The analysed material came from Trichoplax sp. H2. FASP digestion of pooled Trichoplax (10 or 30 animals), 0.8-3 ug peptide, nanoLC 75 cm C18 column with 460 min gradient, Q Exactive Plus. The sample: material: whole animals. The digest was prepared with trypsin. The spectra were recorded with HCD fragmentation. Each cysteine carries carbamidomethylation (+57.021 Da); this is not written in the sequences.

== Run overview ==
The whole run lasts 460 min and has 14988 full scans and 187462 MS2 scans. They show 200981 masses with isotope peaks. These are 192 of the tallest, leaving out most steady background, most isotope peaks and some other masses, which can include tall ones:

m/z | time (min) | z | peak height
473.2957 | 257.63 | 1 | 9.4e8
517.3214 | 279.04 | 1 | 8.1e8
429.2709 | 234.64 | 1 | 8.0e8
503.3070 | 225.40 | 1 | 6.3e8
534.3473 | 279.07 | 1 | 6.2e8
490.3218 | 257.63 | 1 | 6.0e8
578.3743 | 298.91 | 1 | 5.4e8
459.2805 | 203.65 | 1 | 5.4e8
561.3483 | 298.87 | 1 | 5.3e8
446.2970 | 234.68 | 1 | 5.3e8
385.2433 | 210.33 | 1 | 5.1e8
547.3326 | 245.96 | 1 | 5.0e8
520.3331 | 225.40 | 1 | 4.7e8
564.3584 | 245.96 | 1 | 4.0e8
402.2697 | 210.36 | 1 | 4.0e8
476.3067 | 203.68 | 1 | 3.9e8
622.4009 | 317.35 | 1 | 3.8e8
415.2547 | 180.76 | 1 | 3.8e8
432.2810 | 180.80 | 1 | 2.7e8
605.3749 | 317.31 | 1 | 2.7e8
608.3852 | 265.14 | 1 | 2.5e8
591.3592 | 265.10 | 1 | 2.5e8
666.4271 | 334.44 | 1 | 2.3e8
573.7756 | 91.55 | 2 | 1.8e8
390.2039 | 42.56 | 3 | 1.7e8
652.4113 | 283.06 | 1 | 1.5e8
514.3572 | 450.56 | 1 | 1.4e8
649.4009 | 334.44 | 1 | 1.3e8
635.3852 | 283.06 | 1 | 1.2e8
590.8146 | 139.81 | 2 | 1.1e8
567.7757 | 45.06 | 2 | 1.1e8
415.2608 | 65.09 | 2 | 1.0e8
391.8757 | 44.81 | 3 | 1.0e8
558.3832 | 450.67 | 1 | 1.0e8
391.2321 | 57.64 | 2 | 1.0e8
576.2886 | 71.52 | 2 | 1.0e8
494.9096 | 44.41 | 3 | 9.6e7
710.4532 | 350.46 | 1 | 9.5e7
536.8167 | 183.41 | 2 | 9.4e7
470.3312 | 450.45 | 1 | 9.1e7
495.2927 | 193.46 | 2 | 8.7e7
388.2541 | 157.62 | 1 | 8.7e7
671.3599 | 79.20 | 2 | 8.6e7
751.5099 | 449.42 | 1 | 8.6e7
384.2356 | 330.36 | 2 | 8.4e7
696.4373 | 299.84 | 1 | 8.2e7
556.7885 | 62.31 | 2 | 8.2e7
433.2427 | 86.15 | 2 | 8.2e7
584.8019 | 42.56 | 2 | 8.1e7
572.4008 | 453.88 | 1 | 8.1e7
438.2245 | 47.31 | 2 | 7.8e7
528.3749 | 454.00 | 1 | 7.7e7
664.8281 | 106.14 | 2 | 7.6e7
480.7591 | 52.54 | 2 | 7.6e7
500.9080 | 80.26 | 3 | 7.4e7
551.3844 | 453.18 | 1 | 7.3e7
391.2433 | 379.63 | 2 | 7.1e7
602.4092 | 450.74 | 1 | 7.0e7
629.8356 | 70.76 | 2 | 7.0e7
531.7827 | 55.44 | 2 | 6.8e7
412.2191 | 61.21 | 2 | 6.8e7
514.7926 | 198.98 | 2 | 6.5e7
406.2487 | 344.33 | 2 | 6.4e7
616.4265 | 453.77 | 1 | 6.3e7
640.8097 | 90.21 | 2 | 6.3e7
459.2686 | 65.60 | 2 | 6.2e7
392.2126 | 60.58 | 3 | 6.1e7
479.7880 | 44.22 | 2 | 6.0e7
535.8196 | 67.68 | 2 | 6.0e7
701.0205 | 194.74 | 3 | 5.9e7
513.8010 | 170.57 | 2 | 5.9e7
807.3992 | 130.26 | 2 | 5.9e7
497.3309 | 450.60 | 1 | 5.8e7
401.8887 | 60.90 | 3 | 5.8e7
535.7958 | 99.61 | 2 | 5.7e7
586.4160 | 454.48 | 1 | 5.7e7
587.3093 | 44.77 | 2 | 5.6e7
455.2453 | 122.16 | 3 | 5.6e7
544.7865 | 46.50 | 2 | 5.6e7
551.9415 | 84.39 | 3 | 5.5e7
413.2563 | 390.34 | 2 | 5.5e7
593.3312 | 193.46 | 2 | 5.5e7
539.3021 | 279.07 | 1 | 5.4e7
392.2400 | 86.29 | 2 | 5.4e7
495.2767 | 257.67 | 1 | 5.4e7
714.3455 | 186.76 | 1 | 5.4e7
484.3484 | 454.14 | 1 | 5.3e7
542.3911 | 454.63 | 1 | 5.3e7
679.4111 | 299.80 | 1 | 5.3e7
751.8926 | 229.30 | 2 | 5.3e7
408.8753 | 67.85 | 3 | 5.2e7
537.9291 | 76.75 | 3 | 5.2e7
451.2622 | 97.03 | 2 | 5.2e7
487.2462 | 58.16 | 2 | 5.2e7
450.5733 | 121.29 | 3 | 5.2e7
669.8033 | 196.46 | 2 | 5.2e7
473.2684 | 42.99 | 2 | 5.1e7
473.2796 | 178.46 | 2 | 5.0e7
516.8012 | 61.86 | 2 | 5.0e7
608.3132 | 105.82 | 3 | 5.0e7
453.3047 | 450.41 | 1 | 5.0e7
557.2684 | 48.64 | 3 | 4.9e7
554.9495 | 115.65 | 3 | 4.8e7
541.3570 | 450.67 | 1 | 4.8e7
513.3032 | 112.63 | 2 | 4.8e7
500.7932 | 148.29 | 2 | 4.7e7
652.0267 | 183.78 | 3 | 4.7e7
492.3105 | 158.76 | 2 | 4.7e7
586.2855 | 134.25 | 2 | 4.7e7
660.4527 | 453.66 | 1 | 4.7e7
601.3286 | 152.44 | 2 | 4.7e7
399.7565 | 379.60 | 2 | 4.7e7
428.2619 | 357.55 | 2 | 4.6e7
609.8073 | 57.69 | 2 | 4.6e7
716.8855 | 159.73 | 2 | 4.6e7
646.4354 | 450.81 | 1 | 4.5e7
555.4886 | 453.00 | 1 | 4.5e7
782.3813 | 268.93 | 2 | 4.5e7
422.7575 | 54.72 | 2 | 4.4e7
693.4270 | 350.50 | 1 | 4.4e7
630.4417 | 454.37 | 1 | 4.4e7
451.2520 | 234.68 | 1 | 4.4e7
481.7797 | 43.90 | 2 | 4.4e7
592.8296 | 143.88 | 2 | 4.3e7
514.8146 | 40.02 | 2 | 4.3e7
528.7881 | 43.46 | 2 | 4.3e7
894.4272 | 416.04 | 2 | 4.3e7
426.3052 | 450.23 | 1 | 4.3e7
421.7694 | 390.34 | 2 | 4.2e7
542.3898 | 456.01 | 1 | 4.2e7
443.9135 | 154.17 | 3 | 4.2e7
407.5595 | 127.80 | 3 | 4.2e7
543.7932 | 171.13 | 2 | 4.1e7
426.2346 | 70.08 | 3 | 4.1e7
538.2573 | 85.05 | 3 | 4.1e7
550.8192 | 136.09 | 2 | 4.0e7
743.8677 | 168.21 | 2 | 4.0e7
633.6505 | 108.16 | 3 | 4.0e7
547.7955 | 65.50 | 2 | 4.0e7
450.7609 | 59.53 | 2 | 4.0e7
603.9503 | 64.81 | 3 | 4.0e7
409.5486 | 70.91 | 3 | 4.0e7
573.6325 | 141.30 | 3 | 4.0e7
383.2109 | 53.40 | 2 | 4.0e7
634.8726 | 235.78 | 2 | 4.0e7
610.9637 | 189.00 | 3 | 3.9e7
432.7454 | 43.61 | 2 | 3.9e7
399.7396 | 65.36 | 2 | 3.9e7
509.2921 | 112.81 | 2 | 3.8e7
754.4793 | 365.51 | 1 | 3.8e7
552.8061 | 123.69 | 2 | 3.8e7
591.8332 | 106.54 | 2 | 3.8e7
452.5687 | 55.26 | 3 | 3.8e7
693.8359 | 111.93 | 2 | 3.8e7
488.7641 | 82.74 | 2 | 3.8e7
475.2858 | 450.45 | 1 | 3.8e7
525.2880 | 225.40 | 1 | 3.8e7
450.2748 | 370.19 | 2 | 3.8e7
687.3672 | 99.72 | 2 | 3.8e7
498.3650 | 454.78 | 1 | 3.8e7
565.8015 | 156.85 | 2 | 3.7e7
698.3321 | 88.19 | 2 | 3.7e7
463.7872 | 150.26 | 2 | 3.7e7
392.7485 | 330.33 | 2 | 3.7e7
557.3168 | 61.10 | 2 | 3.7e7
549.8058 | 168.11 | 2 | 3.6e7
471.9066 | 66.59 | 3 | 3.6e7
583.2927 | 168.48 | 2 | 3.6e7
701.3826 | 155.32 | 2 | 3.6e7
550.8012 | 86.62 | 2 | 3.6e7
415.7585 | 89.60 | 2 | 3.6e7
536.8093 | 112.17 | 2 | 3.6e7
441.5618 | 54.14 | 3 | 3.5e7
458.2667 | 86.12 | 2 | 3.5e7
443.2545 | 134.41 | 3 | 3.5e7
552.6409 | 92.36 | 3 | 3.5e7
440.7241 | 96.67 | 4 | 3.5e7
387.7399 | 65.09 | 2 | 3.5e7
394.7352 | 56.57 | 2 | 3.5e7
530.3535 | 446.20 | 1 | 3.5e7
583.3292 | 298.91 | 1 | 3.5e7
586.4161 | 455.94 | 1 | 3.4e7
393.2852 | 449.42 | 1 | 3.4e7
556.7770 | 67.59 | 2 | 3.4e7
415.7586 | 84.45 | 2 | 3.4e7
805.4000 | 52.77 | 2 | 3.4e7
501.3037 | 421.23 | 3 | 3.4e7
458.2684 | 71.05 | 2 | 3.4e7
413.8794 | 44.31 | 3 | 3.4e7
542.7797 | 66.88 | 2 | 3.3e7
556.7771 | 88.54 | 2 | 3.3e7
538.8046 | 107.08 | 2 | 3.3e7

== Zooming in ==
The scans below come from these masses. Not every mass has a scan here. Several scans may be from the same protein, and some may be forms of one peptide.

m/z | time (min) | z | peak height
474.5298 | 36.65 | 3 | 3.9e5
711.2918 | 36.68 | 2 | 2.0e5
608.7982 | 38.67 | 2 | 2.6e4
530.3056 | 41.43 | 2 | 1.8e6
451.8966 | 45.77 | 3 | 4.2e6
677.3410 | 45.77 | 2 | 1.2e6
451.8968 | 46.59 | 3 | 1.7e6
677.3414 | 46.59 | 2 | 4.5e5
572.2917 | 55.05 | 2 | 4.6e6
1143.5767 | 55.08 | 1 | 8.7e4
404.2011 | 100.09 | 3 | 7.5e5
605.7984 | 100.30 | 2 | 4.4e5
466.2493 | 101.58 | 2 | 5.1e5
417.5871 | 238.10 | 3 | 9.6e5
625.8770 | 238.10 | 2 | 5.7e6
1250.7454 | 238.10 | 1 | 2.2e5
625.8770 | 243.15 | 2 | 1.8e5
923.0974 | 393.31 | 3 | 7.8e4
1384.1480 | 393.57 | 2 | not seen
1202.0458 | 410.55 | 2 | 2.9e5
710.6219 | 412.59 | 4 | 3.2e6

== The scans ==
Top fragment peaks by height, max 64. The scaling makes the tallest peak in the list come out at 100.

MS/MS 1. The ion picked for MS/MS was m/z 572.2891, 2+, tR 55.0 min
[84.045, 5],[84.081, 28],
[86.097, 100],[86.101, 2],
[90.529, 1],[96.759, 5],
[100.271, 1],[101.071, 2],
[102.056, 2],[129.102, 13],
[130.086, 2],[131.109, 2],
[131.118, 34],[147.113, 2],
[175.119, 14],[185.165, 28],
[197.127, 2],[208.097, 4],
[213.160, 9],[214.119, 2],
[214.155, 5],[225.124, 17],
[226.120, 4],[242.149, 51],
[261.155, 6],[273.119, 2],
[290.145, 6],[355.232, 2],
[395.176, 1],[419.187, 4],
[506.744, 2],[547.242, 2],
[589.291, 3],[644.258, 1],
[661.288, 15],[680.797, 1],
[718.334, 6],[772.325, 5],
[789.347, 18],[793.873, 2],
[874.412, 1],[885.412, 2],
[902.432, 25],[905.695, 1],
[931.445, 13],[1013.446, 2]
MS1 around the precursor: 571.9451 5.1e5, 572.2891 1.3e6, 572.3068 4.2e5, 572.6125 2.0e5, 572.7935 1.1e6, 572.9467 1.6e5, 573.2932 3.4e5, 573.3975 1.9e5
Suggested sequence: LQIQNQEDR
Confidence: 99%
Source protein: Coronin (TRIADDRAFT_36434, B3S666, Trichoplax adhaerens)
Peak assignments:
[84.045, 5] = immonium E-H2O,[84.081, 28] = ?,
[86.097, 100] = immonium L/I,[86.101, 2] = ?,
[90.529, 1] = ?,[96.759, 5] = ?,
[100.271, 1] = ?,[101.071, 2] = immonium Q,
[102.056, 2] = immonium E,[129.102, 13] = ?,
[130.086, 2] = ?,[131.109, 2] = ?,
[131.118, 34] = ?,[147.113, 2] = ?,
[175.119, 14] = y1,[185.165, 28] = ?,
[197.127, 2] = ?,[208.097, 4] = ?,
[213.160, 9] = ?,[214.119, 2] = ?,
[214.155, 5] = a2,[225.124, 17] = b2-NH3,
[226.120, 4] = ?,[242.149, 51] = b2,
[261.155, 6] = ?,[273.119, 2] = y2-NH3,
[290.145, 6] = y2,[355.232, 2] = b3,
[395.176, 1] = y6²⁺,[419.187, 4] = y3,
[506.744, 2] = y8-H2O²⁺,[547.242, 2] = y4,
[589.291, 3] = ?,[644.258, 1] = y5-NH3,
[661.288, 15] = y5,[680.797, 1] = ?,
[718.334, 6] = ?,[772.325, 5] = y6-NH3,
[789.347, 18] = y6,[793.873, 2] = ?,
[874.412, 1] = ?,[885.412, 2] = ?,
[902.432, 25] = y7,[905.695, 1] = ?,
[931.445, 13] = ?,[1013.446, 2] = ?

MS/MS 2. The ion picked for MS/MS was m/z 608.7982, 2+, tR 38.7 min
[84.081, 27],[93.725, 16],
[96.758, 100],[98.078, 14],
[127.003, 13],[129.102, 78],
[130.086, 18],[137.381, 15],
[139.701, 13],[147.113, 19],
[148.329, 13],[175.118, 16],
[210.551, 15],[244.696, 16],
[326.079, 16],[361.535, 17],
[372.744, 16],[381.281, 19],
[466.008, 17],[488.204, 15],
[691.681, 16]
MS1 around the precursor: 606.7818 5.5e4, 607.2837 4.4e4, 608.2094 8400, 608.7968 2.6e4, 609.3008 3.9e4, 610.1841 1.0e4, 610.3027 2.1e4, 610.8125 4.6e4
Suggested sequence: unidentified

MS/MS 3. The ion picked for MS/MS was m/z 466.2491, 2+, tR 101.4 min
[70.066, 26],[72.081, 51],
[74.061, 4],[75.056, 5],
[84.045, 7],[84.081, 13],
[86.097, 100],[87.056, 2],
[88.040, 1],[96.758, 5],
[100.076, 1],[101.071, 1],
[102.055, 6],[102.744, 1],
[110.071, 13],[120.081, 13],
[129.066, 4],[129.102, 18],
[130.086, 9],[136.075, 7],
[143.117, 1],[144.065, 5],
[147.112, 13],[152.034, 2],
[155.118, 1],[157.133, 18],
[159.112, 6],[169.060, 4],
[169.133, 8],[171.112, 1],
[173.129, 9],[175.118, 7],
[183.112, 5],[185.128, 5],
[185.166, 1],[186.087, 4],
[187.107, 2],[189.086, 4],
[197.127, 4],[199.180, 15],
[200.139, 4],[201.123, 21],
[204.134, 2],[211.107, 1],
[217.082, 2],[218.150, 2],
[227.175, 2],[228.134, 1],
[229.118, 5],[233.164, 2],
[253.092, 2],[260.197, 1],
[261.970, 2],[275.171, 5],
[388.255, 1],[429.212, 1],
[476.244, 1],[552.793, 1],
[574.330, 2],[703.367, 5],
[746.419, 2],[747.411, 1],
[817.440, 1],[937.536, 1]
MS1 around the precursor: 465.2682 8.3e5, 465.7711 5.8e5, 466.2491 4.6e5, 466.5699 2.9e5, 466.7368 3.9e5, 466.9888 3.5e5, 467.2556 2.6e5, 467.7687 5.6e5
Suggested sequence: VEEWIAGK
Confidence: 99%
Source protein: Coronin (TRIADDRAFT_36434, B3S666, Trichoplax adhaerens)
Peak assignments:
[70.066, 26] = ?,[72.081, 51] = immonium V,
[74.061, 4] = ?,[75.056, 5] = ?,
[84.045, 7] = immonium E-H2O,[84.081, 13] = immonium K-NH3,
[86.097, 100] = immonium L/I,[87.056, 2] = ?,
[88.040, 1] = ?,[96.758, 5] = ?,
[100.076, 1] = ?,[101.071, 1] = int. AG-CO,
[102.055, 6] = immonium E,[102.744, 1] = ?,
[110.071, 13] = ?,[120.081, 13] = ?,
[129.066, 4] = int. AG,[129.102, 18] = y1-H2O,
[130.086, 9] = y1-NH3,[136.075, 7] = ?,
[143.117, 1] = ?,[144.065, 5] = ?,
[147.112, 13] = y1,[152.034, 2] = ?,
[155.118, 1] = ?,[157.133, 18] = int. IA-CO,
[159.112, 6] = ?,[169.060, 4] = ?,
[169.133, 8] = ?,[171.112, 1] = ?,
[173.129, 9] = ?,[175.118, 7] = ?,
[183.112, 5] = ?,[185.128, 5] = int. IA,
[185.166, 1] = ?,[186.087, 4] = ?,
[187.107, 2] = y2-NH3,[189.086, 4] = ?,
[197.127, 4] = ?,[199.180, 15] = ?,
[200.139, 4] = ?,[201.123, 21] = a2,
[204.134, 2] = y2,[211.107, 1] = b2-H2O,
[217.082, 2] = ?,[218.150, 2] = ?,
[227.175, 2] = ?,[228.134, 1] = ?,
[229.118, 5] = b2,[233.164, 2] = ?,
[253.092, 2] = ?,[260.197, 1] = ?,
[261.970, 2] = ?,[275.171, 5] = y3,
[388.255, 1] = y4,[429.212, 1] = int. EWI,
[476.244, 1] = ?,[552.793, 1] = ?,
[574.330, 2] = y5,[703.367, 5] = y6,
[746.419, 2] = ?,[747.411, 1] = ?,
[817.440, 1] = ?,[937.536, 1] = ?

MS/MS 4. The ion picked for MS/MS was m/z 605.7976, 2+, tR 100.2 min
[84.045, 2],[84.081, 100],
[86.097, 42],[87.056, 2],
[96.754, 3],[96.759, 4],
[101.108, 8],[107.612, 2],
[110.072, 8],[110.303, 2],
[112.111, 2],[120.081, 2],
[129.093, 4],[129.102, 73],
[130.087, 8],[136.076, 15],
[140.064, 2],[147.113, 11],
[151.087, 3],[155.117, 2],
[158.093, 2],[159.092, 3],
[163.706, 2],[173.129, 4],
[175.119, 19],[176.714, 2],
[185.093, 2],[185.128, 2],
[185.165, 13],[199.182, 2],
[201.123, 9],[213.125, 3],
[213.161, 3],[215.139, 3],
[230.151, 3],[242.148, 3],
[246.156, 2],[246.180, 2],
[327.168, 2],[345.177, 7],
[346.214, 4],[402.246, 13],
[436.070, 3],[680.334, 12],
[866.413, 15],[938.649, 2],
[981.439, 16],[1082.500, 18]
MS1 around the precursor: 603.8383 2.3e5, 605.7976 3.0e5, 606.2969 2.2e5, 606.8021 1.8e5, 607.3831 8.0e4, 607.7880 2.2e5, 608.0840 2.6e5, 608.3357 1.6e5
Suggested sequence: KTDWYDNIR
Confidence: 99%
Source protein: Coronin (TRIADDRAFT_36434, B3S666, Trichoplax adhaerens)
Peak assignments:
[84.045, 2] = ?,[84.081, 100] = immonium K-NH3,
[86.097, 42] = immonium L/I,[87.056, 2] = immonium N,
[96.754, 3] = ?,[96.759, 4] = ?,
[101.108, 8] = a1,[107.612, 2] = ?,
[110.072, 8] = ?,[110.303, 2] = ?,
[112.111, 2] = ?,[120.081, 2] = ?,
[129.093, 4] = ?,[129.102, 73] = ?,
[130.087, 8] = ?,[136.076, 15] = immonium Y,
[140.064, 2] = ?,[147.113, 11] = ?,
[151.087, 3] = ?,[155.117, 2] = ?,
[158.093, 2] = y1-NH3,[159.092, 3] = immonium W,
[163.706, 2] = ?,[173.129, 4] = ?,
[175.119, 19] = y1,[176.714, 2] = ?,
[185.093, 2] = ?,[185.128, 2] = ?,
[185.165, 13] = ?,[199.182, 2] = ?,
[201.123, 9] = ?,[213.125, 3] = b2-NH3,
[213.161, 3] = ?,[215.139, 3] = ?,
[230.151, 3] = b2,[242.148, 3] = ?,
[246.156, 2] = ?,[246.180, 2] = ?,
[327.168, 2] = b3-H2O,[345.177, 7] = b3,
[346.214, 4] = ?,[402.246, 13] = y3,
[436.070, 3] = ?,[680.334, 12] = y5,
[866.413, 15] = y6,[938.649, 2] = ?,
[981.439, 16] = y7,[1082.500, 18] = y8

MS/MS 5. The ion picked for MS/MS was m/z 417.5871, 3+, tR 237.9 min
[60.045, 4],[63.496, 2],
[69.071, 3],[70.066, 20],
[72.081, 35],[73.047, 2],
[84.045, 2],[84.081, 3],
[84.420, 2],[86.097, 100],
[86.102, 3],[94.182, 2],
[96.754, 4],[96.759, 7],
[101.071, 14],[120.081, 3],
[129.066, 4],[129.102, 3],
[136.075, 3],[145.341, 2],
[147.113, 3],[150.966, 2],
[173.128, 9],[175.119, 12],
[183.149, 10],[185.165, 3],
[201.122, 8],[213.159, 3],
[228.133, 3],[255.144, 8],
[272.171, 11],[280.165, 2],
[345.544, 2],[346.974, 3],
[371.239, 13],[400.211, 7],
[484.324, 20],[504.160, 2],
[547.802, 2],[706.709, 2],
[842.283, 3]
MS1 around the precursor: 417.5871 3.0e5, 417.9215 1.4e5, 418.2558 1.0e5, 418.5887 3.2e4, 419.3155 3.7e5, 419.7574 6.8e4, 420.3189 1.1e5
Suggested sequence: GAVEPISIIVPR
Confidence: 99%
Source protein: Coronin (TRIADDRAFT_36434, B3S666, Trichoplax adhaerens)
Peak assignments:
[60.045, 4] = immonium S,[63.496, 2] = ?,
[69.071, 3] = ?,[70.066, 20] = immonium P,
[72.081, 35] = immonium V,[73.047, 2] = ?,
[84.045, 2] = immonium E-H2O,[84.081, 3] = ?,
[84.420, 2] = ?,[86.097, 100] = immonium L/I,
[86.102, 3] = ?,[94.182, 2] = ?,
[96.754, 4] = ?,[96.759, 7] = ?,
[101.071, 14] = a2,[120.081, 3] = ?,
[129.066, 4] = b2,[129.102, 3] = ?,
[136.075, 3] = ?,[145.341, 2] = ?,
[147.113, 3] = ?,[150.966, 2] = ?,
[173.128, 9] = int. IS-CO,[175.119, 12] = y1,
[183.149, 10] = ?,[185.165, 3] = int. IV-CO,
[201.122, 8] = int. IS,[213.159, 3] = int. IV,
[228.133, 3] = b3,[255.144, 8] = y2-NH3,
[272.171, 11] = y2,[280.165, 2] = ?,
[345.544, 2] = ?,[346.974, 3] = ?,
[371.239, 13] = y3,[400.211, 7] = ?,
[484.324, 20] = y4,[504.160, 2] = ?,
[547.802, 2] = ?,[706.709, 2] = ?,
[842.283, 3] = ?

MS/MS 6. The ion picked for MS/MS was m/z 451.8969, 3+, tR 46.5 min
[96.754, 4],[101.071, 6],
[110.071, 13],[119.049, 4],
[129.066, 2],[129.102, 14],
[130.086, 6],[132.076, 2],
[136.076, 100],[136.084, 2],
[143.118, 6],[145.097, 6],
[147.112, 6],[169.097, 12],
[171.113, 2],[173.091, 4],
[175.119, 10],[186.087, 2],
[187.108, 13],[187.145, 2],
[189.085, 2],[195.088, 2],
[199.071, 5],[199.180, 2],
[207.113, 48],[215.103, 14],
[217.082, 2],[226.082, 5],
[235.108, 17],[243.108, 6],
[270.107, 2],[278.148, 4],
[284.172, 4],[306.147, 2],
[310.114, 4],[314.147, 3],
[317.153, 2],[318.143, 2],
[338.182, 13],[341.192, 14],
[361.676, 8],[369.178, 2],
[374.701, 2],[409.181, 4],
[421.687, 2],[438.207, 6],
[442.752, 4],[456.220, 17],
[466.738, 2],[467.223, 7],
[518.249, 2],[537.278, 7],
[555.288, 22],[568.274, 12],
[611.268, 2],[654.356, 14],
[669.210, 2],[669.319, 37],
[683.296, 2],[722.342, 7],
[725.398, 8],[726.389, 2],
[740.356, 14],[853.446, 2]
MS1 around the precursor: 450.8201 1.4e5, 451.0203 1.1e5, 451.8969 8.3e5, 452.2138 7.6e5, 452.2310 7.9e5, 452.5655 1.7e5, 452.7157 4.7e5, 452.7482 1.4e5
Suggested sequence: VDTANQAVVN(+0.98)GHK
Confidence: 99%
Source protein: Coronin (TRIADDRAFT_36434, B3S666, Trichoplax adhaerens)
Peak assignments:
[96.754, 4] = ?,[101.071, 6] = immonium Q,
[110.071, 13] = immonium H,[119.049, 4] = ?,
[129.066, 2] = ?,[129.102, 14] = y1-H2O,
[130.086, 6] = y1-NH3,[132.076, 2] = ?,
[136.076, 100] = ?,[136.084, 2] = ?,
[143.118, 6] = ?,[145.097, 6] = ?,
[147.112, 6] = y1,[169.097, 12] = ?,
[171.113, 2] = ?,[173.091, 4] = ?,
[175.119, 10] = ?,[186.087, 2] = ?,
[187.108, 13] = a2,[187.145, 2] = ?,
[189.085, 2] = ?,[195.088, 2] = ?,
[199.071, 5] = ?,[199.180, 2] = ?,
[207.113, 48] = ?,[215.103, 14] = b2,
[217.082, 2] = ?,[226.082, 5] = ?,
[235.108, 17] = ?,[243.108, 6] = ?,
[270.107, 2] = ?,[278.148, 4] = y5²⁺,
[284.172, 4] = y2,[306.147, 2] = ?,
[310.114, 4] = int. N(+0.98)GH,[314.147, 3] = int. ANQ,
[317.153, 2] = ?,[318.143, 2] = ?,
[338.182, 13] = ?,[341.192, 14] = y3,
[361.676, 8] = ?,[369.178, 2] = b4-H2O,
[374.701, 2] = ?,[409.181, 4] = int. VN(+0.98)GH,
[421.687, 2] = ?,[438.207, 6] = y4-H2O,
[442.752, 4] = ?,[456.220, 17] = y4,
[466.738, 2] = ?,[467.223, 7] = ?,
[518.249, 2] = ?,[537.278, 7] = ?,
[555.288, 22] = y5,[568.274, 12] = ?,
[611.268, 2] = ?,[654.356, 14] = y6,
[669.210, 2] = ?,[669.319, 37] = ?,
[683.296, 2] = b7-NH3,[722.342, 7] = ?,
[725.398, 8] = y7,[726.389, 2] = ?,
[740.356, 14] = ?,[853.446, 2] = y8

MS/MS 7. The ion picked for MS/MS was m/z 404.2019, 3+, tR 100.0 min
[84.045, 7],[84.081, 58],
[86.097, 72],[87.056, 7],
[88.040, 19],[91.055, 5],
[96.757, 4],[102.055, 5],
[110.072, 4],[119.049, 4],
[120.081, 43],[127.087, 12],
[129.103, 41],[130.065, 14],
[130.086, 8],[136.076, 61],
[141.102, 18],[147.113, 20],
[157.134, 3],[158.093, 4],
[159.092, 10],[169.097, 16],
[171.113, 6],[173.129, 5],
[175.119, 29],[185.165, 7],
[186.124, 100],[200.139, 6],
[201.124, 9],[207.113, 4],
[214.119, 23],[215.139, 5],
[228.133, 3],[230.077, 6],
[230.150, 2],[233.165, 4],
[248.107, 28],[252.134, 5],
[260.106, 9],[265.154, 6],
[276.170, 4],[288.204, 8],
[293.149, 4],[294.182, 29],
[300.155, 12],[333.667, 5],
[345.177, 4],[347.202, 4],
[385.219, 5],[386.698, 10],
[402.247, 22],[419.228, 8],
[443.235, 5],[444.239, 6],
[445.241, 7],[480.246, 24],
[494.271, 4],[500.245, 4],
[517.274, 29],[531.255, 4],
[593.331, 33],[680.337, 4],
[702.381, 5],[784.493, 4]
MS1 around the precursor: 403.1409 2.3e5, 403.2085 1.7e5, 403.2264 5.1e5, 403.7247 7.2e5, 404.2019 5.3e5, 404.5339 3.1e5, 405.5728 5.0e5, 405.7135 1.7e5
The same neutral mass as scan 4, at another charge and at about the same time. The peaks in common include scan 4's b2, b3, y1, y3 and y5.
Suggested sequence: KTDWYDNIR
Confidence: 99%
Source protein: Coronin (TRIADDRAFT_36434, B3S666, Trichoplax adhaerens)
Peak assignments:
[84.045, 7] = ?,[84.081, 58] = immonium K-NH3,
[86.097, 72] = immonium L/I,[87.056, 7] = immonium N,
[88.040, 19] = immonium D,[91.055, 5] = ?,
[96.757, 4] = ?,[102.055, 5] = ?,
[110.072, 4] = ?,[119.049, 4] = ?,
[120.081, 43] = ?,[127.087, 12] = ?,
[129.103, 41] = ?,[130.065, 14] = ?,
[130.086, 8] = ?,[136.076, 61] = immonium Y,
[141.102, 18] = ?,[147.113, 20] = ?,
[157.134, 3] = ?,[158.093, 4] = y1-NH3,
[159.092, 10] = immonium W,[169.097, 16] = ?,
[171.113, 6] = ?,[173.129, 5] = ?,
[175.119, 29] = y1,[185.165, 7] = ?,
[186.124, 100] = ?,[200.139, 6] = ?,
[201.124, 9] = ?,[207.113, 4] = ?,
[214.119, 23] = ?,[215.139, 5] = ?,
[228.133, 3] = ?,[230.077, 6] = ?,
[230.150, 2] = b2,[233.165, 4] = ?,
[248.107, 28] = ?,[252.134, 5] = ?,
[260.106, 9] = ?,[265.154, 6] = ?,
[276.170, 4] = ?,[288.204, 8] = y2,
[293.149, 4] = ?,[294.182, 29] = ?,
[300.155, 12] = ?,[333.667, 5] = ?,
[345.177, 4] = b3,[347.202, 4] = ?,
[385.219, 5] = y3-NH3,[386.698, 10] = ?,
[402.247, 22] = y3,[419.228, 8] = ?,
[443.235, 5] = ?,[444.239, 6] = ?,
[445.241, 7] = ?,[480.246, 24] = ?,
[494.271, 4] = ?,[500.245, 4] = y4-NH3,
[517.274, 29] = y4,[531.255, 4] = b4,
[593.331, 33] = ?,[680.337, 4] = y5,
[702.381, 5] = ?,[784.493, 4] = ?

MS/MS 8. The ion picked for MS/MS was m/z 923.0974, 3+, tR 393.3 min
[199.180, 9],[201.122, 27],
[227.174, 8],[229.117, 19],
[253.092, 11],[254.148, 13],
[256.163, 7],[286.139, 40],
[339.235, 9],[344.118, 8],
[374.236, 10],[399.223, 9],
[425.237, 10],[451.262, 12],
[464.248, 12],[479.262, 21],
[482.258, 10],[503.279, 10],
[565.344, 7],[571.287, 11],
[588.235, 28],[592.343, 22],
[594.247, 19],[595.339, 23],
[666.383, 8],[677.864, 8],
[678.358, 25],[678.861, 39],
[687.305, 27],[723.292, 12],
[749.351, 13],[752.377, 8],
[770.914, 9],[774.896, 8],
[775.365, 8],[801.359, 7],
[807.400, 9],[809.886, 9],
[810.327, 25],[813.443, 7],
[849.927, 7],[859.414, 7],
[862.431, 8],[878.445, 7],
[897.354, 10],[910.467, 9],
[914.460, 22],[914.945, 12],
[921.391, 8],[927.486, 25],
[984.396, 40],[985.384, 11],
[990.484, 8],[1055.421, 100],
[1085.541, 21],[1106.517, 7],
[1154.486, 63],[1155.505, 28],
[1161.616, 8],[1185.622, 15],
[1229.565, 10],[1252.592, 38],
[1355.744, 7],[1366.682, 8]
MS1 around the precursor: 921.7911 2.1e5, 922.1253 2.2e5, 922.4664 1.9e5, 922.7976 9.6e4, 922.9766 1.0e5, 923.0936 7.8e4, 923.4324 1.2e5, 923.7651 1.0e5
Suggested sequence: GPVLDIAFNPFNDNVVASSSEDCTAK
Confidence: 99%
Source protein: Coronin (TRIADDRAFT_36434, B3S666, Trichoplax adhaerens)
Peak assignments:
[199.180, 9] = ?,[201.122, 27] = y2-NH3,
[227.174, 8] = ?,[229.117, 19] = ?,
[253.092, 11] = ?,[254.148, 13] = b3,
[256.163, 7] = ?,[286.139, 40] = ?,
[339.235, 9] = ?,[344.118, 8] = int. NDN,
[374.236, 10] = ?,[399.223, 9] = ?,
[425.237, 10] = int. PVLD,[451.262, 12] = ?,
[464.248, 12] = b5-H2O,[479.262, 21] = ?,
[482.258, 10] = b5,[503.279, 10] = ?,
[565.344, 7] = ?,[571.287, 11] = ?,
[588.235, 28] = int. PFNDN,[592.343, 22] = ?,
[594.247, 19] = y5,[595.339, 23] = b6,
[666.383, 8] = ?,[677.864, 8] = ?,
[678.358, 25] = ?,[678.861, 39] = ?,
[687.305, 27] = int. PFNDNV,[723.292, 12] = y6,
[749.351, 13] = ?,[752.377, 8] = ?,
[770.914, 9] = ?,[774.896, 8] = ?,
[775.365, 8] = ?,[801.359, 7] = ?,
[807.400, 9] = ?,[809.886, 9] = ?,
[810.327, 25] = y7,[813.443, 7] = b8,
[849.927, 7] = ?,[859.414, 7] = ?,
[862.431, 8] = ?,[878.445, 7] = ?,
[897.354, 10] = y8,[910.467, 9] = b9-NH3,
[914.460, 22] = ?,[914.945, 12] = ?,
[921.391, 8] = ?,[927.486, 25] = b9,
[984.396, 40] = ?,[985.384, 11] = ?,
[990.484, 8] = ?,[1055.421, 100] = y10,
[1085.541, 21] = ?,[1106.517, 7] = ?,
[1154.486, 63] = y11,[1155.505, 28] = ?,
[1161.616, 8] = ?,[1185.622, 15] = ?,
[1229.565, 10] = ?,[1252.592, 38] = ?,
[1355.744, 7] = ?,[1366.682, 8] = ?

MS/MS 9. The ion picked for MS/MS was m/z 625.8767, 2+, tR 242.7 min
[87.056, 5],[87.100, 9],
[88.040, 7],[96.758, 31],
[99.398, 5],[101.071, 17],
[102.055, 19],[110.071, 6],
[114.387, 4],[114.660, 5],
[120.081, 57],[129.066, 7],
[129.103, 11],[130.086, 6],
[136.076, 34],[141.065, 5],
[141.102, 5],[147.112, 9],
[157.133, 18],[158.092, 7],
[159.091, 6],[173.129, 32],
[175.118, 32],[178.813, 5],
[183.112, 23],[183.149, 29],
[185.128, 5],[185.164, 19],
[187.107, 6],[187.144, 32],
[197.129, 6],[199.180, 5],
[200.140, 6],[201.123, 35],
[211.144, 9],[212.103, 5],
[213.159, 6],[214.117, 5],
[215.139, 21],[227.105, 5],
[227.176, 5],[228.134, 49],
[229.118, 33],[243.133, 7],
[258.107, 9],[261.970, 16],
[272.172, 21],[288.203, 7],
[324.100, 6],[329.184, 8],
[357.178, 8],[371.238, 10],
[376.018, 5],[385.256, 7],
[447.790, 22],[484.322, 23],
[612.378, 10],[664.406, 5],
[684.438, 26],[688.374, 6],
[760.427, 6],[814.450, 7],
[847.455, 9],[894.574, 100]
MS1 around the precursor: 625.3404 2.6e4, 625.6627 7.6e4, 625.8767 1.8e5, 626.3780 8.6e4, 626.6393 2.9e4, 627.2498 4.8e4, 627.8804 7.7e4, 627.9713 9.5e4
Same neutral mass as scan 5, in a different charge state, but 5 min later. Shared peaks include that scan's b2, b3, y1, y2, y3 and y4.
Suggested sequence: GAVEPISIIVPR
Confidence: 99%
Source protein: Coronin (TRIADDRAFT_36434, B3S666, Trichoplax adhaerens)
Peak assignments:
[87.056, 5] = ?,[87.100, 9] = ?,
[88.040, 7] = ?,[96.758, 31] = ?,
[99.398, 5] = ?,[101.071, 17] = a2,
[102.055, 19] = immonium E,[110.071, 6] = ?,
[114.387, 4] = ?,[114.660, 5] = ?,
[120.081, 57] = ?,[129.066, 7] = b2,
[129.103, 11] = ?,[130.086, 6] = ?,
[136.076, 34] = ?,[141.065, 5] = ?,
[141.102, 5] = ?,[147.112, 9] = ?,
[157.133, 18] = ?,[158.092, 7] = y1-NH3,
[159.091, 6] = ?,[173.129, 32] = ?,
[175.118, 32] = y1,[178.813, 5] = ?,
[183.112, 23] = ?,[183.149, 29] = ?,
[185.128, 5] = ?,[185.164, 19] = ?,
[187.107, 6] = ?,[187.144, 32] = ?,
[197.129, 6] = ?,[199.180, 5] = ?,
[200.140, 6] = a3,[201.123, 35] = ?,
[211.144, 9] = ?,[212.103, 5] = ?,
[213.159, 6] = ?,[214.117, 5] = ?,
[215.139, 21] = ?,[227.105, 5] = ?,
[227.176, 5] = ?,[228.134, 49] = b3,
[229.118, 33] = ?,[243.133, 7] = ?,
[258.107, 9] = ?,[261.970, 16] = ?,
[272.172, 21] = y2,[288.203, 7] = ?,
[324.100, 6] = ?,[329.184, 8] = ?,
[357.178, 8] = b4,[371.238, 10] = y3,
[376.018, 5] = ?,[385.256, 7] = ?,
[447.790, 22] = y8²⁺,[484.322, 23] = y4,
[612.378, 10] = ?,[664.406, 5] = ?,
[684.438, 26] = y6,[688.374, 6] = ?,
[760.427, 6] = ?,[814.450, 7] = ?,
[847.455, 9] = ?,[894.574, 100] = y8

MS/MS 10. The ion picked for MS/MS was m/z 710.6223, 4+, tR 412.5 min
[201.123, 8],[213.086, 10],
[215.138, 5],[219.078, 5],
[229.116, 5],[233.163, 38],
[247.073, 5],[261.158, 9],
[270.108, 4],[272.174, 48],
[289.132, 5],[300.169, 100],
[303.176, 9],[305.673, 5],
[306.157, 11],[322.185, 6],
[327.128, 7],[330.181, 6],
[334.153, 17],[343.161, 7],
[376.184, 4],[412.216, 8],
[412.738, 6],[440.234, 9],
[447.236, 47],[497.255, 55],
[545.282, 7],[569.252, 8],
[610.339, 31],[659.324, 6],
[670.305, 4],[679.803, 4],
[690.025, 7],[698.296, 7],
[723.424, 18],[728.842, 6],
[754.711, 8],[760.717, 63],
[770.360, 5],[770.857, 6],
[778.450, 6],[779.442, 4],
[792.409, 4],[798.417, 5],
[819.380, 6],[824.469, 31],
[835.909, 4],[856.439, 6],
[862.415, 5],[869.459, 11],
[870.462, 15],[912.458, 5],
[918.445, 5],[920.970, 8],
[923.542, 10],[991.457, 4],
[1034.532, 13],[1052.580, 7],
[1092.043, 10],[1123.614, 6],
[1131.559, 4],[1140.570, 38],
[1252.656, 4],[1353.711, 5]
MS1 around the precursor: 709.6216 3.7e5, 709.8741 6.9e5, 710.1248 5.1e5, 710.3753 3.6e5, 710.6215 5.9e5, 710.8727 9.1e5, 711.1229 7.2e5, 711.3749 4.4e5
Suggested sequence: IWFIPDGGLEETKTEAEVTLLGHQR
Confidence: 99%
Source protein: Coronin (TRIADDRAFT_36434, B3S666, Trichoplax adhaerens)
Peak assignments:
[201.123, 8] = int. VT,[213.086, 10] = int. PD,
[215.138, 5] = int. TL,[219.078, 5] = ?,
[229.116, 5] = int. EV,[233.163, 38] = int. FI-CO,
[247.073, 5] = ?,[261.158, 9] = int. FI,
[270.108, 4] = int. PDG,[272.174, 48] = a2,
[289.132, 5] = ?,[300.169, 100] = b2,
[303.176, 9] = y2,[305.673, 5] = y5²⁺,
[306.157, 11] = int. WF-CO,[322.185, 6] = ?,
[327.128, 7] = int. PDGG,[330.181, 6] = ?,
[334.153, 17] = int. WF,[343.161, 7] = int. DGGL,
[376.184, 4] = ?,[412.216, 8] = ?,
[412.738, 6] = y7²⁺,[440.234, 9] = y3,
[447.236, 47] = b3,[497.255, 55] = y4,
[545.282, 7] = ?,[569.252, 8] = int. PDGGLE,
[610.339, 31] = y5,[659.324, 6] = ?,
[670.305, 4] = ?,[679.803, 4] = ?,
[690.025, 7] = y19³⁺,[698.296, 7] = ?,
[723.424, 18] = y6,[728.842, 6] = ?,
[754.711, 8] = ?,[760.717, 63] = y21³⁺,
[770.360, 5] = ?,[770.857, 6] = ?,
[778.450, 6] = ?,[779.442, 4] = ?,
[792.409, 4] = ?,[798.417, 5] = y22³⁺,
[819.380, 6] = ?,[824.469, 31] = y7,
[835.909, 4] = ?,[856.439, 6] = ?,
[862.415, 5] = ?,[869.459, 11] = ?,
[870.462, 15] = ?,[912.458, 5] = y16-NH3²⁺,
[918.445, 5] = ?,[920.970, 8] = y16²⁺,
[923.542, 10] = y8,[991.457, 4] = ?,
[1034.532, 13] = y19²⁺,[1052.580, 7] = y9,
[1092.043, 10] = y20²⁺,[1123.614, 6] = y10,
[1131.559, 4] = y21-H2O²⁺,[1140.570, 38] = y21²⁺,
[1252.656, 4] = y11,[1353.711, 5] = y12

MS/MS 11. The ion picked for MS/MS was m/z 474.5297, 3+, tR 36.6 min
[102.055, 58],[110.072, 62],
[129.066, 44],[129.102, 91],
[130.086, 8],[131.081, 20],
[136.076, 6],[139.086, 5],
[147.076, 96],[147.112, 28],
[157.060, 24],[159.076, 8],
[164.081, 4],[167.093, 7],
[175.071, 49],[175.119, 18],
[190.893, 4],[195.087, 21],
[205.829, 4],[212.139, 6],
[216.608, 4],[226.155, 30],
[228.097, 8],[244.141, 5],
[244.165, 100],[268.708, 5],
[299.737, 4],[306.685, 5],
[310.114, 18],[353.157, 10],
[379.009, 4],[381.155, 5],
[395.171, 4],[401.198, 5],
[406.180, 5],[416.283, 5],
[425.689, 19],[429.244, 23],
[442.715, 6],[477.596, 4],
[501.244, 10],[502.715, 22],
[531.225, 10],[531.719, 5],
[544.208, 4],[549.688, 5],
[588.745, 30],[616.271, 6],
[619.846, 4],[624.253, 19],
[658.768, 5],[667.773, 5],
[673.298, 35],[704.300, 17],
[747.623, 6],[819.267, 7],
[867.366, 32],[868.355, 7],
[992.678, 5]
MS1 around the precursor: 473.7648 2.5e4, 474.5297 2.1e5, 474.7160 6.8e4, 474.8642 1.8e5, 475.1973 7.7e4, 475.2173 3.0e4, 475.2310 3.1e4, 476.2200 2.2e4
Suggested sequence: SSADGHYCDANPK
Confidence: 99%
Source protein: Coronin (TRIADDRAFT_36434, B3S666, Trichoplax adhaerens)
Peak assignments:
[102.055, 58] = ?,[110.072, 62] = immonium H,
[129.066, 44] = ?,[129.102, 91] = y1-H2O,
[130.086, 8] = y1-NH3,[131.081, 20] = int. SA-CO,
[136.076, 6] = immonium Y,[139.086, 5] = ?,
[147.076, 96] = a2,[147.112, 28] = y1,
[157.060, 24] = b2-H2O,[159.076, 8] = int. SA,
[164.081, 4] = ?,[167.093, 7] = int. GH-CO,
[175.071, 49] = b2,[175.119, 18] = ?,
[190.893, 4] = ?,[195.087, 21] = int. GH,
[205.829, 4] = ?,[212.139, 6] = ?,
[216.608, 4] = ?,[226.155, 30] = y2-H2O,
[228.097, 8] = b3-H2O,[244.141, 5] = ?,
[244.165, 100] = y2,[268.708, 5] = ?,
[299.737, 4] = ?,[306.685, 5] = ?,
[310.114, 18] = int. DGH,[353.157, 10] = ?,
[379.009, 4] = ?,[381.155, 5] = ?,
[395.171, 4] = ?,[401.198, 5] = ?,
[406.180, 5] = ?,[416.283, 5] = ?,
[425.689, 19] = ?,[429.244, 23] = y4,
[442.715, 6] = ?,[477.596, 4] = ?,
[501.244, 10] = ?,[502.715, 22] = y8²⁺,
[531.225, 10] = y9²⁺,[531.719, 5] = ?,
[544.208, 4] = ?,[549.688, 5] = ?,
[588.745, 30] = y10²⁺,[616.271, 6] = ?,
[619.846, 4] = ?,[624.253, 19] = y11²⁺,
[658.768, 5] = y12-H2O²⁺,[667.773, 5] = y12²⁺,
[673.298, 35] = ?,[704.300, 17] = y6,
[747.623, 6] = ?,[819.267, 7] = ?,
[867.366, 32] = y7,[868.355, 7] = ?,
[992.678, 5] = ?

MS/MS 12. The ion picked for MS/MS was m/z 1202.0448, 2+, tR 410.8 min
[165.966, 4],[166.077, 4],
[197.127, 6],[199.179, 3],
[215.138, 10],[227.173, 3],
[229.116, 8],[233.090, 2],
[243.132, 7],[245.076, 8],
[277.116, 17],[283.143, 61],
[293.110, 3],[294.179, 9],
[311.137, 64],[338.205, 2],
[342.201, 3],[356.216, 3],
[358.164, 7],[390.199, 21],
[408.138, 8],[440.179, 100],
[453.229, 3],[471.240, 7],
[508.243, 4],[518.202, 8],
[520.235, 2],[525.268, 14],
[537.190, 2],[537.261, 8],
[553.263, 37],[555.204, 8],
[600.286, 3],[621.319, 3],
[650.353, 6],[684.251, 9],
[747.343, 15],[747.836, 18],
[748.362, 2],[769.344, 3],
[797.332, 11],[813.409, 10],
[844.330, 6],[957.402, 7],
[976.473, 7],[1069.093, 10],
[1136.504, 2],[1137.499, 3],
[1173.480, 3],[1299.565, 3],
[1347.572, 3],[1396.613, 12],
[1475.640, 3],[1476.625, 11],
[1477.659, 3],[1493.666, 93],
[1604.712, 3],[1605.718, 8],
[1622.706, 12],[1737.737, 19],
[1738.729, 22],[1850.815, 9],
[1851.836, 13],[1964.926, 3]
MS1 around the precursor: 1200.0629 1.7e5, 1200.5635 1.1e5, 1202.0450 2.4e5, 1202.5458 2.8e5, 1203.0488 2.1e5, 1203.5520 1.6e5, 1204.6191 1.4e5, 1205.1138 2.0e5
Suggested sequence: YFEIIDEPPYCYYLNEFK
Confidence: 99%
Source protein: Coronin (TRIADDRAFT_36434, B3S666, Trichoplax adhaerens)
Peak assignments:
[165.966, 4] = ?,[166.077, 4] = ?,
[197.127, 6] = ?,[199.179, 3] = int. II-CO,
[215.138, 10] = int. EI-CO,[227.173, 3] = int. II,
[229.116, 8] = int. ID,[233.090, 2] = ?,
[243.132, 7] = int. EI,[245.076, 8] = int. DE,
[277.116, 17] = int. FE,[283.143, 61] = a2,
[293.110, 3] = ?,[294.179, 9] = y2,
[311.137, 64] = b2,[338.205, 2] = int. EII-H2O,
[342.201, 3] = int. IID,[356.216, 3] = int. EII,
[358.164, 7] = ?,[390.199, 21] = int. FEI,
[408.138, 8] = ?,[440.179, 100] = b3,
[453.229, 3] = ?,[471.240, 7] = int. EIID,
[508.243, 4] = ?,[518.202, 8] = int. PPYC,
[520.235, 2] = y4-NH3,[525.268, 14] = a4,
[537.190, 2] = ?,[537.261, 8] = y4,
[553.263, 37] = b4,[555.204, 8] = ?,
[600.286, 3] = ?,[621.319, 3] = ?,
[650.353, 6] = y5,[684.251, 9] = ?,
[747.343, 15] = y11²⁺,[747.836, 18] = ?,
[748.362, 2] = ?,[769.344, 3] = ?,
[797.332, 11] = ?,[813.409, 10] = y6,
[844.330, 6] = int. PPYCYY,[957.402, 7] = ?,
[976.473, 7] = y7,[1069.093, 10] = ?,
[1136.504, 2] = y8,[1137.499, 3] = y8 M+1,
[1173.480, 3] = ?,[1299.565, 3] = y9,
[1347.572, 3] = ?,[1396.613, 12] = y10,
[1475.640, 3] = ?,[1476.625, 11] = y11-NH3,
[1477.659, 3] = ?,[1493.666, 93] = y11,
[1604.712, 3] = y12-H2O,[1605.718, 8] = ?,
[1622.706, 12] = y12,[1737.737, 19] = y13,
[1738.729, 22] = y13 M+1,[1850.815, 9] = y14,
[1851.836, 13] = ?,[1964.926, 3] = ?

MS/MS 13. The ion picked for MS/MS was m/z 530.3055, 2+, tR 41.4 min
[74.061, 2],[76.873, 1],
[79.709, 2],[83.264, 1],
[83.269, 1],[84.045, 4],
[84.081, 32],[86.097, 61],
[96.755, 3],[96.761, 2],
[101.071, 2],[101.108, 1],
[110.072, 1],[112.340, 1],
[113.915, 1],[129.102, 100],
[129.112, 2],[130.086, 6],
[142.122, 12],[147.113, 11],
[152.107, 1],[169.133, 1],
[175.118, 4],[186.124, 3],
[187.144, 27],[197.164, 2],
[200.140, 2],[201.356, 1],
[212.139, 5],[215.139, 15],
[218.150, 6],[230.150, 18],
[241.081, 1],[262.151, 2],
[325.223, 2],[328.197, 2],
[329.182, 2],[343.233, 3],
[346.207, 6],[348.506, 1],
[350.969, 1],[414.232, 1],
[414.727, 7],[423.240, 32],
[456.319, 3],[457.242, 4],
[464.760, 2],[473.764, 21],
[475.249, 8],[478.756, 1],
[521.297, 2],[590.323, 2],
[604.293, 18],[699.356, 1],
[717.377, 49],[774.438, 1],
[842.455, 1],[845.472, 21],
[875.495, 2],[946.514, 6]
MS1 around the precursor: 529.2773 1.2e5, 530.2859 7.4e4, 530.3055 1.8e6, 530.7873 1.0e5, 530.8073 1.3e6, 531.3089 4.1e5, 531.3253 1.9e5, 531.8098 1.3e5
Suggested sequence: ITKLEEQAK
Confidence: 99%
Source protein: Coronin (TRIADDRAFT_36434, B3S666, Trichoplax adhaerens)
Peak assignments:
[74.061, 2] = immonium T,[76.873, 1] = ?,
[79.709, 2] = ?,[83.264, 1] = ?,
[83.269, 1] = ?,[84.045, 4] = immonium E-H2O,
[84.081, 32] = immonium K-NH3,[86.097, 61] = immonium L/I,
[96.755, 3] = ?,[96.761, 2] = ?,
[101.071, 2] = immonium Q,[101.108, 1] = immonium K,
[110.072, 1] = ?,[112.340, 1] = ?,
[113.915, 1] = ?,[129.102, 100] = y1-H2O,
[129.112, 2] = ?,[130.086, 6] = y1-NH3,
[142.122, 12] = ?,[147.113, 11] = y1,
[152.107, 1] = ?,[169.133, 1] = ?,
[175.118, 4] = ?,[186.124, 3] = ?,
[187.144, 27] = a2,[197.164, 2] = ?,
[200.140, 2] = y2-H2O,[201.356, 1] = ?,
[212.139, 5] = int. TK-H2O,[215.139, 15] = b2,
[218.150, 6] = y2,[230.150, 18] = int. TK,
[241.081, 1] = ?,[262.151, 2] = ?,
[325.223, 2] = b3-H2O,[328.197, 2] = y3-H2O,
[329.182, 2] = y3-NH3,[343.233, 3] = b3,
[346.207, 6] = y3,[348.506, 1] = ?,
[350.969, 1] = ?,[414.232, 1] = y7-H2O²⁺,
[414.727, 7] = y7-NH3²⁺,[423.240, 32] = y7²⁺,
[456.319, 3] = b4,[457.242, 4] = y4-H2O,
[464.760, 2] = y8-H2O²⁺,[473.764, 21] = y8²⁺,
[475.249, 8] = y4,[478.756, 1] = ?,
[521.297, 2] = prec-H2O²⁺,[590.323, 2] = ?,
[604.293, 18] = y5,[699.356, 1] = ?,
[717.377, 49] = y6,[774.438, 1] = ?,
[842.455, 1] = b7,[845.472, 21] = y7,
[875.495, 2] = ?,[946.514, 6] = y8

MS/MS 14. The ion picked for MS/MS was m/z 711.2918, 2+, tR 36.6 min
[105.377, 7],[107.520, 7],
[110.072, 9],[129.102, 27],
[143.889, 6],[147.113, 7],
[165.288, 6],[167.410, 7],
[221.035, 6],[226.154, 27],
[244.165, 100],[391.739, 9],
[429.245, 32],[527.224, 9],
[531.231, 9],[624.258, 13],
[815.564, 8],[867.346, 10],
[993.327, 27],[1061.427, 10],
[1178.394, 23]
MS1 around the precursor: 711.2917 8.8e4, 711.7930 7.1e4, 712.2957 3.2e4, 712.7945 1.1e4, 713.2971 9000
Same neutral mass as scan 11, in a different charge state and at about the same time. Recurring here: that scan's y1, y2, y4, y9²⁺ and y11²⁺.
Suggested sequence: SSADGHYCDANPK
Confidence: 90%
Source protein: Coronin (TRIADDRAFT_36434, B3S666, Trichoplax adhaerens)
Peak assignments:
[105.377, 7] = ?,[107.520, 7] = ?,
[110.072, 9] = immonium H,[129.102, 27] = y1-H2O,
[143.889, 6] = ?,[147.113, 7] = y1,
[165.288, 6] = ?,[167.410, 7] = ?,
[221.035, 6] = ?,[226.154, 27] = y2-H2O,
[244.165, 100] = y2,[391.739, 9] = ?,
[429.245, 32] = y4,[527.224, 9] = ?,
[531.231, 9] = y9²⁺,[624.258, 13] = y11²⁺,
[815.564, 8] = ?,[867.346, 10] = ?,
[993.327, 27] = b9,[1061.427, 10] = y9,
[1178.394, 23] = b11

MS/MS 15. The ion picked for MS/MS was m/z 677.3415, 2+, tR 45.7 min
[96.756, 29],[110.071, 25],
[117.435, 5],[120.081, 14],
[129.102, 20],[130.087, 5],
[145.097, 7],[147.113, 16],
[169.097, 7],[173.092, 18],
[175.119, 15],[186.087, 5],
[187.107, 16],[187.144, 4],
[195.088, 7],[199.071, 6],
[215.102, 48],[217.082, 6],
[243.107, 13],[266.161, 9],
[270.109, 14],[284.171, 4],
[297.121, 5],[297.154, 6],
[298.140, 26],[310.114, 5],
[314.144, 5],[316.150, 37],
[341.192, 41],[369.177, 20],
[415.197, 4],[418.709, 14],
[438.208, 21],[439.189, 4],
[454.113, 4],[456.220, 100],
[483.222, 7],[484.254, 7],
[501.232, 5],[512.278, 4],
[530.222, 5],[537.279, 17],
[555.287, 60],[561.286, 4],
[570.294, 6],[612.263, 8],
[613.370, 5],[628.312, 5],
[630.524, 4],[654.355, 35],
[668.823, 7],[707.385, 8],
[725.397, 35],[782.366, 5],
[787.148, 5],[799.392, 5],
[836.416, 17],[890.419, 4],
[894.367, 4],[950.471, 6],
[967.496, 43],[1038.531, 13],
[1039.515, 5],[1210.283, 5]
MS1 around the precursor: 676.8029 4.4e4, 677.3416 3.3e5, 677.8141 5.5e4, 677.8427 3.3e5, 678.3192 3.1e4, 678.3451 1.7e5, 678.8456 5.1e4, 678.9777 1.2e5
The same neutral mass as scan 6, in a different charge state. Shared peaks include that scan's b2, y1, y2, y3, y4, y5, y6 and y7.
Suggested sequence: VDTANQAVVN(+0.98)GHK
Confidence: 99%
Source protein: Coronin (TRIADDRAFT_36434, B3S666, Trichoplax adhaerens)
Peak assignments:
[96.756, 29] = ?,[110.071, 25] = immonium H,
[117.435, 5] = ?,[120.081, 14] = ?,
[129.102, 20] = y1-H2O,[130.087, 5] = y1-NH3,
[145.097, 7] = int. TA-CO,[147.113, 16] = y1,
[169.097, 7] = ?,[173.092, 18] = int. TA,
[175.119, 15] = ?,[186.087, 5] = int. AN,
[187.107, 16] = a2,[187.144, 4] = ?,
[195.088, 7] = int. GH,[199.071, 6] = int. DT-H2O,
[215.102, 48] = b2,[217.082, 6] = int. DT,
[243.107, 13] = int. NQ,[266.161, 9] = y2-H2O,
[270.109, 14] = ?,[284.171, 4] = y2,
[297.121, 5] = ?,[297.154, 6] = ?,
[298.140, 26] = b3-H2O,[310.114, 5] = int. N(+0.98)GH,
[314.144, 5] = int. ANQ,[316.150, 37] = b3,
[341.192, 41] = y3,[369.177, 20] = b4-H2O,
[415.197, 4] = ?,[418.709, 14] = ?,
[438.208, 21] = y4-H2O,[439.189, 4] = y4-NH3,
[454.113, 4] = ?,[456.220, 100] = y4,
[483.222, 7] = b5-H2O,[484.254, 7] = y9²⁺,
[501.232, 5] = b5,[512.278, 4] = ?,
[530.222, 5] = ?,[537.279, 17] = ?,
[555.287, 60] = y5,[561.286, 4] = y11-H2O²⁺,
[570.294, 6] = y11²⁺,[612.263, 8] = b6-NH3,
[613.370, 5] = ?,[628.312, 5] = ?,
[630.524, 4] = ?,[654.355, 35] = y6,
[668.823, 7] = prec-NH3²⁺,[707.385, 8] = ?,
[725.397, 35] = y7,[782.366, 5] = b8-NH3,
[787.148, 5] = ?,[799.392, 5] = b8,
[836.416, 17] = y8-NH3,[890.419, 4] = ?,
[894.367, 4] = ?,[950.471, 6] = y9-NH3,
[967.496, 43] = y9,[1038.531, 13] = y10,
[1039.515, 5] = ?,[1210.283, 5] = ?

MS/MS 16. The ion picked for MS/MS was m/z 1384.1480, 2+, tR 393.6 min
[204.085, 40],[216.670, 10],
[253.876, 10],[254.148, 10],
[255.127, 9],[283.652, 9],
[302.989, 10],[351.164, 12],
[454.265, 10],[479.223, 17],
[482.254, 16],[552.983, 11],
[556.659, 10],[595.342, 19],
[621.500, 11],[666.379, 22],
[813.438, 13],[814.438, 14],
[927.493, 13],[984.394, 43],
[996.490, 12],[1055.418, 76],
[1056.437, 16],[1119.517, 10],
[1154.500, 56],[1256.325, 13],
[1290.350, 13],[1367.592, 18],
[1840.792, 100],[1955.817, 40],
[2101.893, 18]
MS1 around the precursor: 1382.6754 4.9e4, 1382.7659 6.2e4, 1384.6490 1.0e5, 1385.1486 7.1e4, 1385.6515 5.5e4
The same neutral mass as scan 8, in a different charge state and at about the same time. The peaks in common include that scan's b3, b5, b6, b8, b9, y10 and y11.
Suggested sequence: GPVLDIAFNPFNDNVVASSSEDCTAK
Confidence: 90%
Source protein: Coronin (TRIADDRAFT_36434, B3S666, Trichoplax adhaerens)
Peak assignments:
[204.085, 40] = ?,[216.670, 10] = ?,
[253.876, 10] = ?,[254.148, 10] = b3,
[255.127, 9] = ?,[283.652, 9] = ?,
[302.989, 10] = ?,[351.164, 12] = ?,
[454.265, 10] = a5,[479.223, 17] = y4,
[482.254, 16] = b5,[552.983, 11] = ?,
[556.659, 10] = ?,[595.342, 19] = b6,
[621.500, 11] = ?,[666.379, 22] = b7,
[813.438, 13] = b8,[814.438, 14] = ?,
[927.493, 13] = b9,[984.394, 43] = y9,
[996.490, 12] = ?,[1055.418, 76] = y10,
[1056.437, 16] = ?,[1119.517, 10] = ?,
[1154.500, 56] = y11,[1256.325, 13] = ?,
[1290.350, 13] = ?,[1367.592, 18] = y13,
[1840.792, 100] = y17,[1955.817, 40] = ?,
[2101.893, 18] = y19

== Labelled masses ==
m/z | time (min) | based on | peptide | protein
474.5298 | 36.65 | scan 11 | SSADGHYCDANPK | Coronin (B3S666)
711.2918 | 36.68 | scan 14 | SSADGHYCDANPK | Coronin (B3S666)
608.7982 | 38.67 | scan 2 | unlabelled | -
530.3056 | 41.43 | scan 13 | ITKLEEQAK | Coronin (B3S666)
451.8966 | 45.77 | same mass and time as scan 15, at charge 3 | VDTANQAVVN(+0.98)GHK | Coronin (B3S666)
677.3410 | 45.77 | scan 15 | VDTANQAVVN(+0.98)GHK | Coronin (B3S666)
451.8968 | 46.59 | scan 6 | VDTANQAVVN(+0.98)GHK | Coronin (B3S666)
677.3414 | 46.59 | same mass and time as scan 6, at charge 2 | VDTANQAVVN(+0.98)GHK | Coronin (B3S666)
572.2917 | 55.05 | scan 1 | LQIQNQEDR | Coronin (B3S666)
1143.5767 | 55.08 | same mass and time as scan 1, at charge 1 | LQIQNQEDR | Coronin (B3S666)
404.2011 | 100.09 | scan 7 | KTDWYDNIR | Coronin (B3S666)
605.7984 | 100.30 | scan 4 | KTDWYDNIR | Coronin (B3S666)
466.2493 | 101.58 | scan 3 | VEEWIAGK | Coronin (B3S666)
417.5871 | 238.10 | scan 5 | GAVEPISIIVPR | Coronin (B3S666)
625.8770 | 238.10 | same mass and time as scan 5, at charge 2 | GAVEPISIIVPR | Coronin (B3S666)
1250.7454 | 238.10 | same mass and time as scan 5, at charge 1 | GAVEPISIIVPR | Coronin (B3S666)
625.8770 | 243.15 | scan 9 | GAVEPISIIVPR | Coronin (B3S666)
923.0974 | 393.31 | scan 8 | GPVLDIAFNPFNDNVVASSSEDCTAK | Coronin (B3S666)
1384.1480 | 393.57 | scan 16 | GPVLDIAFNPFNDNVVASSSEDCTAK | Coronin (B3S666)
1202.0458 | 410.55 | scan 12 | YFEIIDEPPYCYYLNEFK | Coronin (B3S666)
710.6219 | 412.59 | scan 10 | IWFIPDGGLEETKTEAEVTLLGHQR | Coronin (B3S666)

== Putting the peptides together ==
- Scans 1, 3, 4, 5, 6, 7, 8, 9, 10, 11, 12, 13, 14, 15 and 16: 10 peptides of Coronin (TRIADDRAFT_36434, B3S666, Trichoplax adhaerens). These scans cover residues 20-28, 32-44, 69-132, 292-309, 342-353, 375-382 and 454-471 of its 477 residues.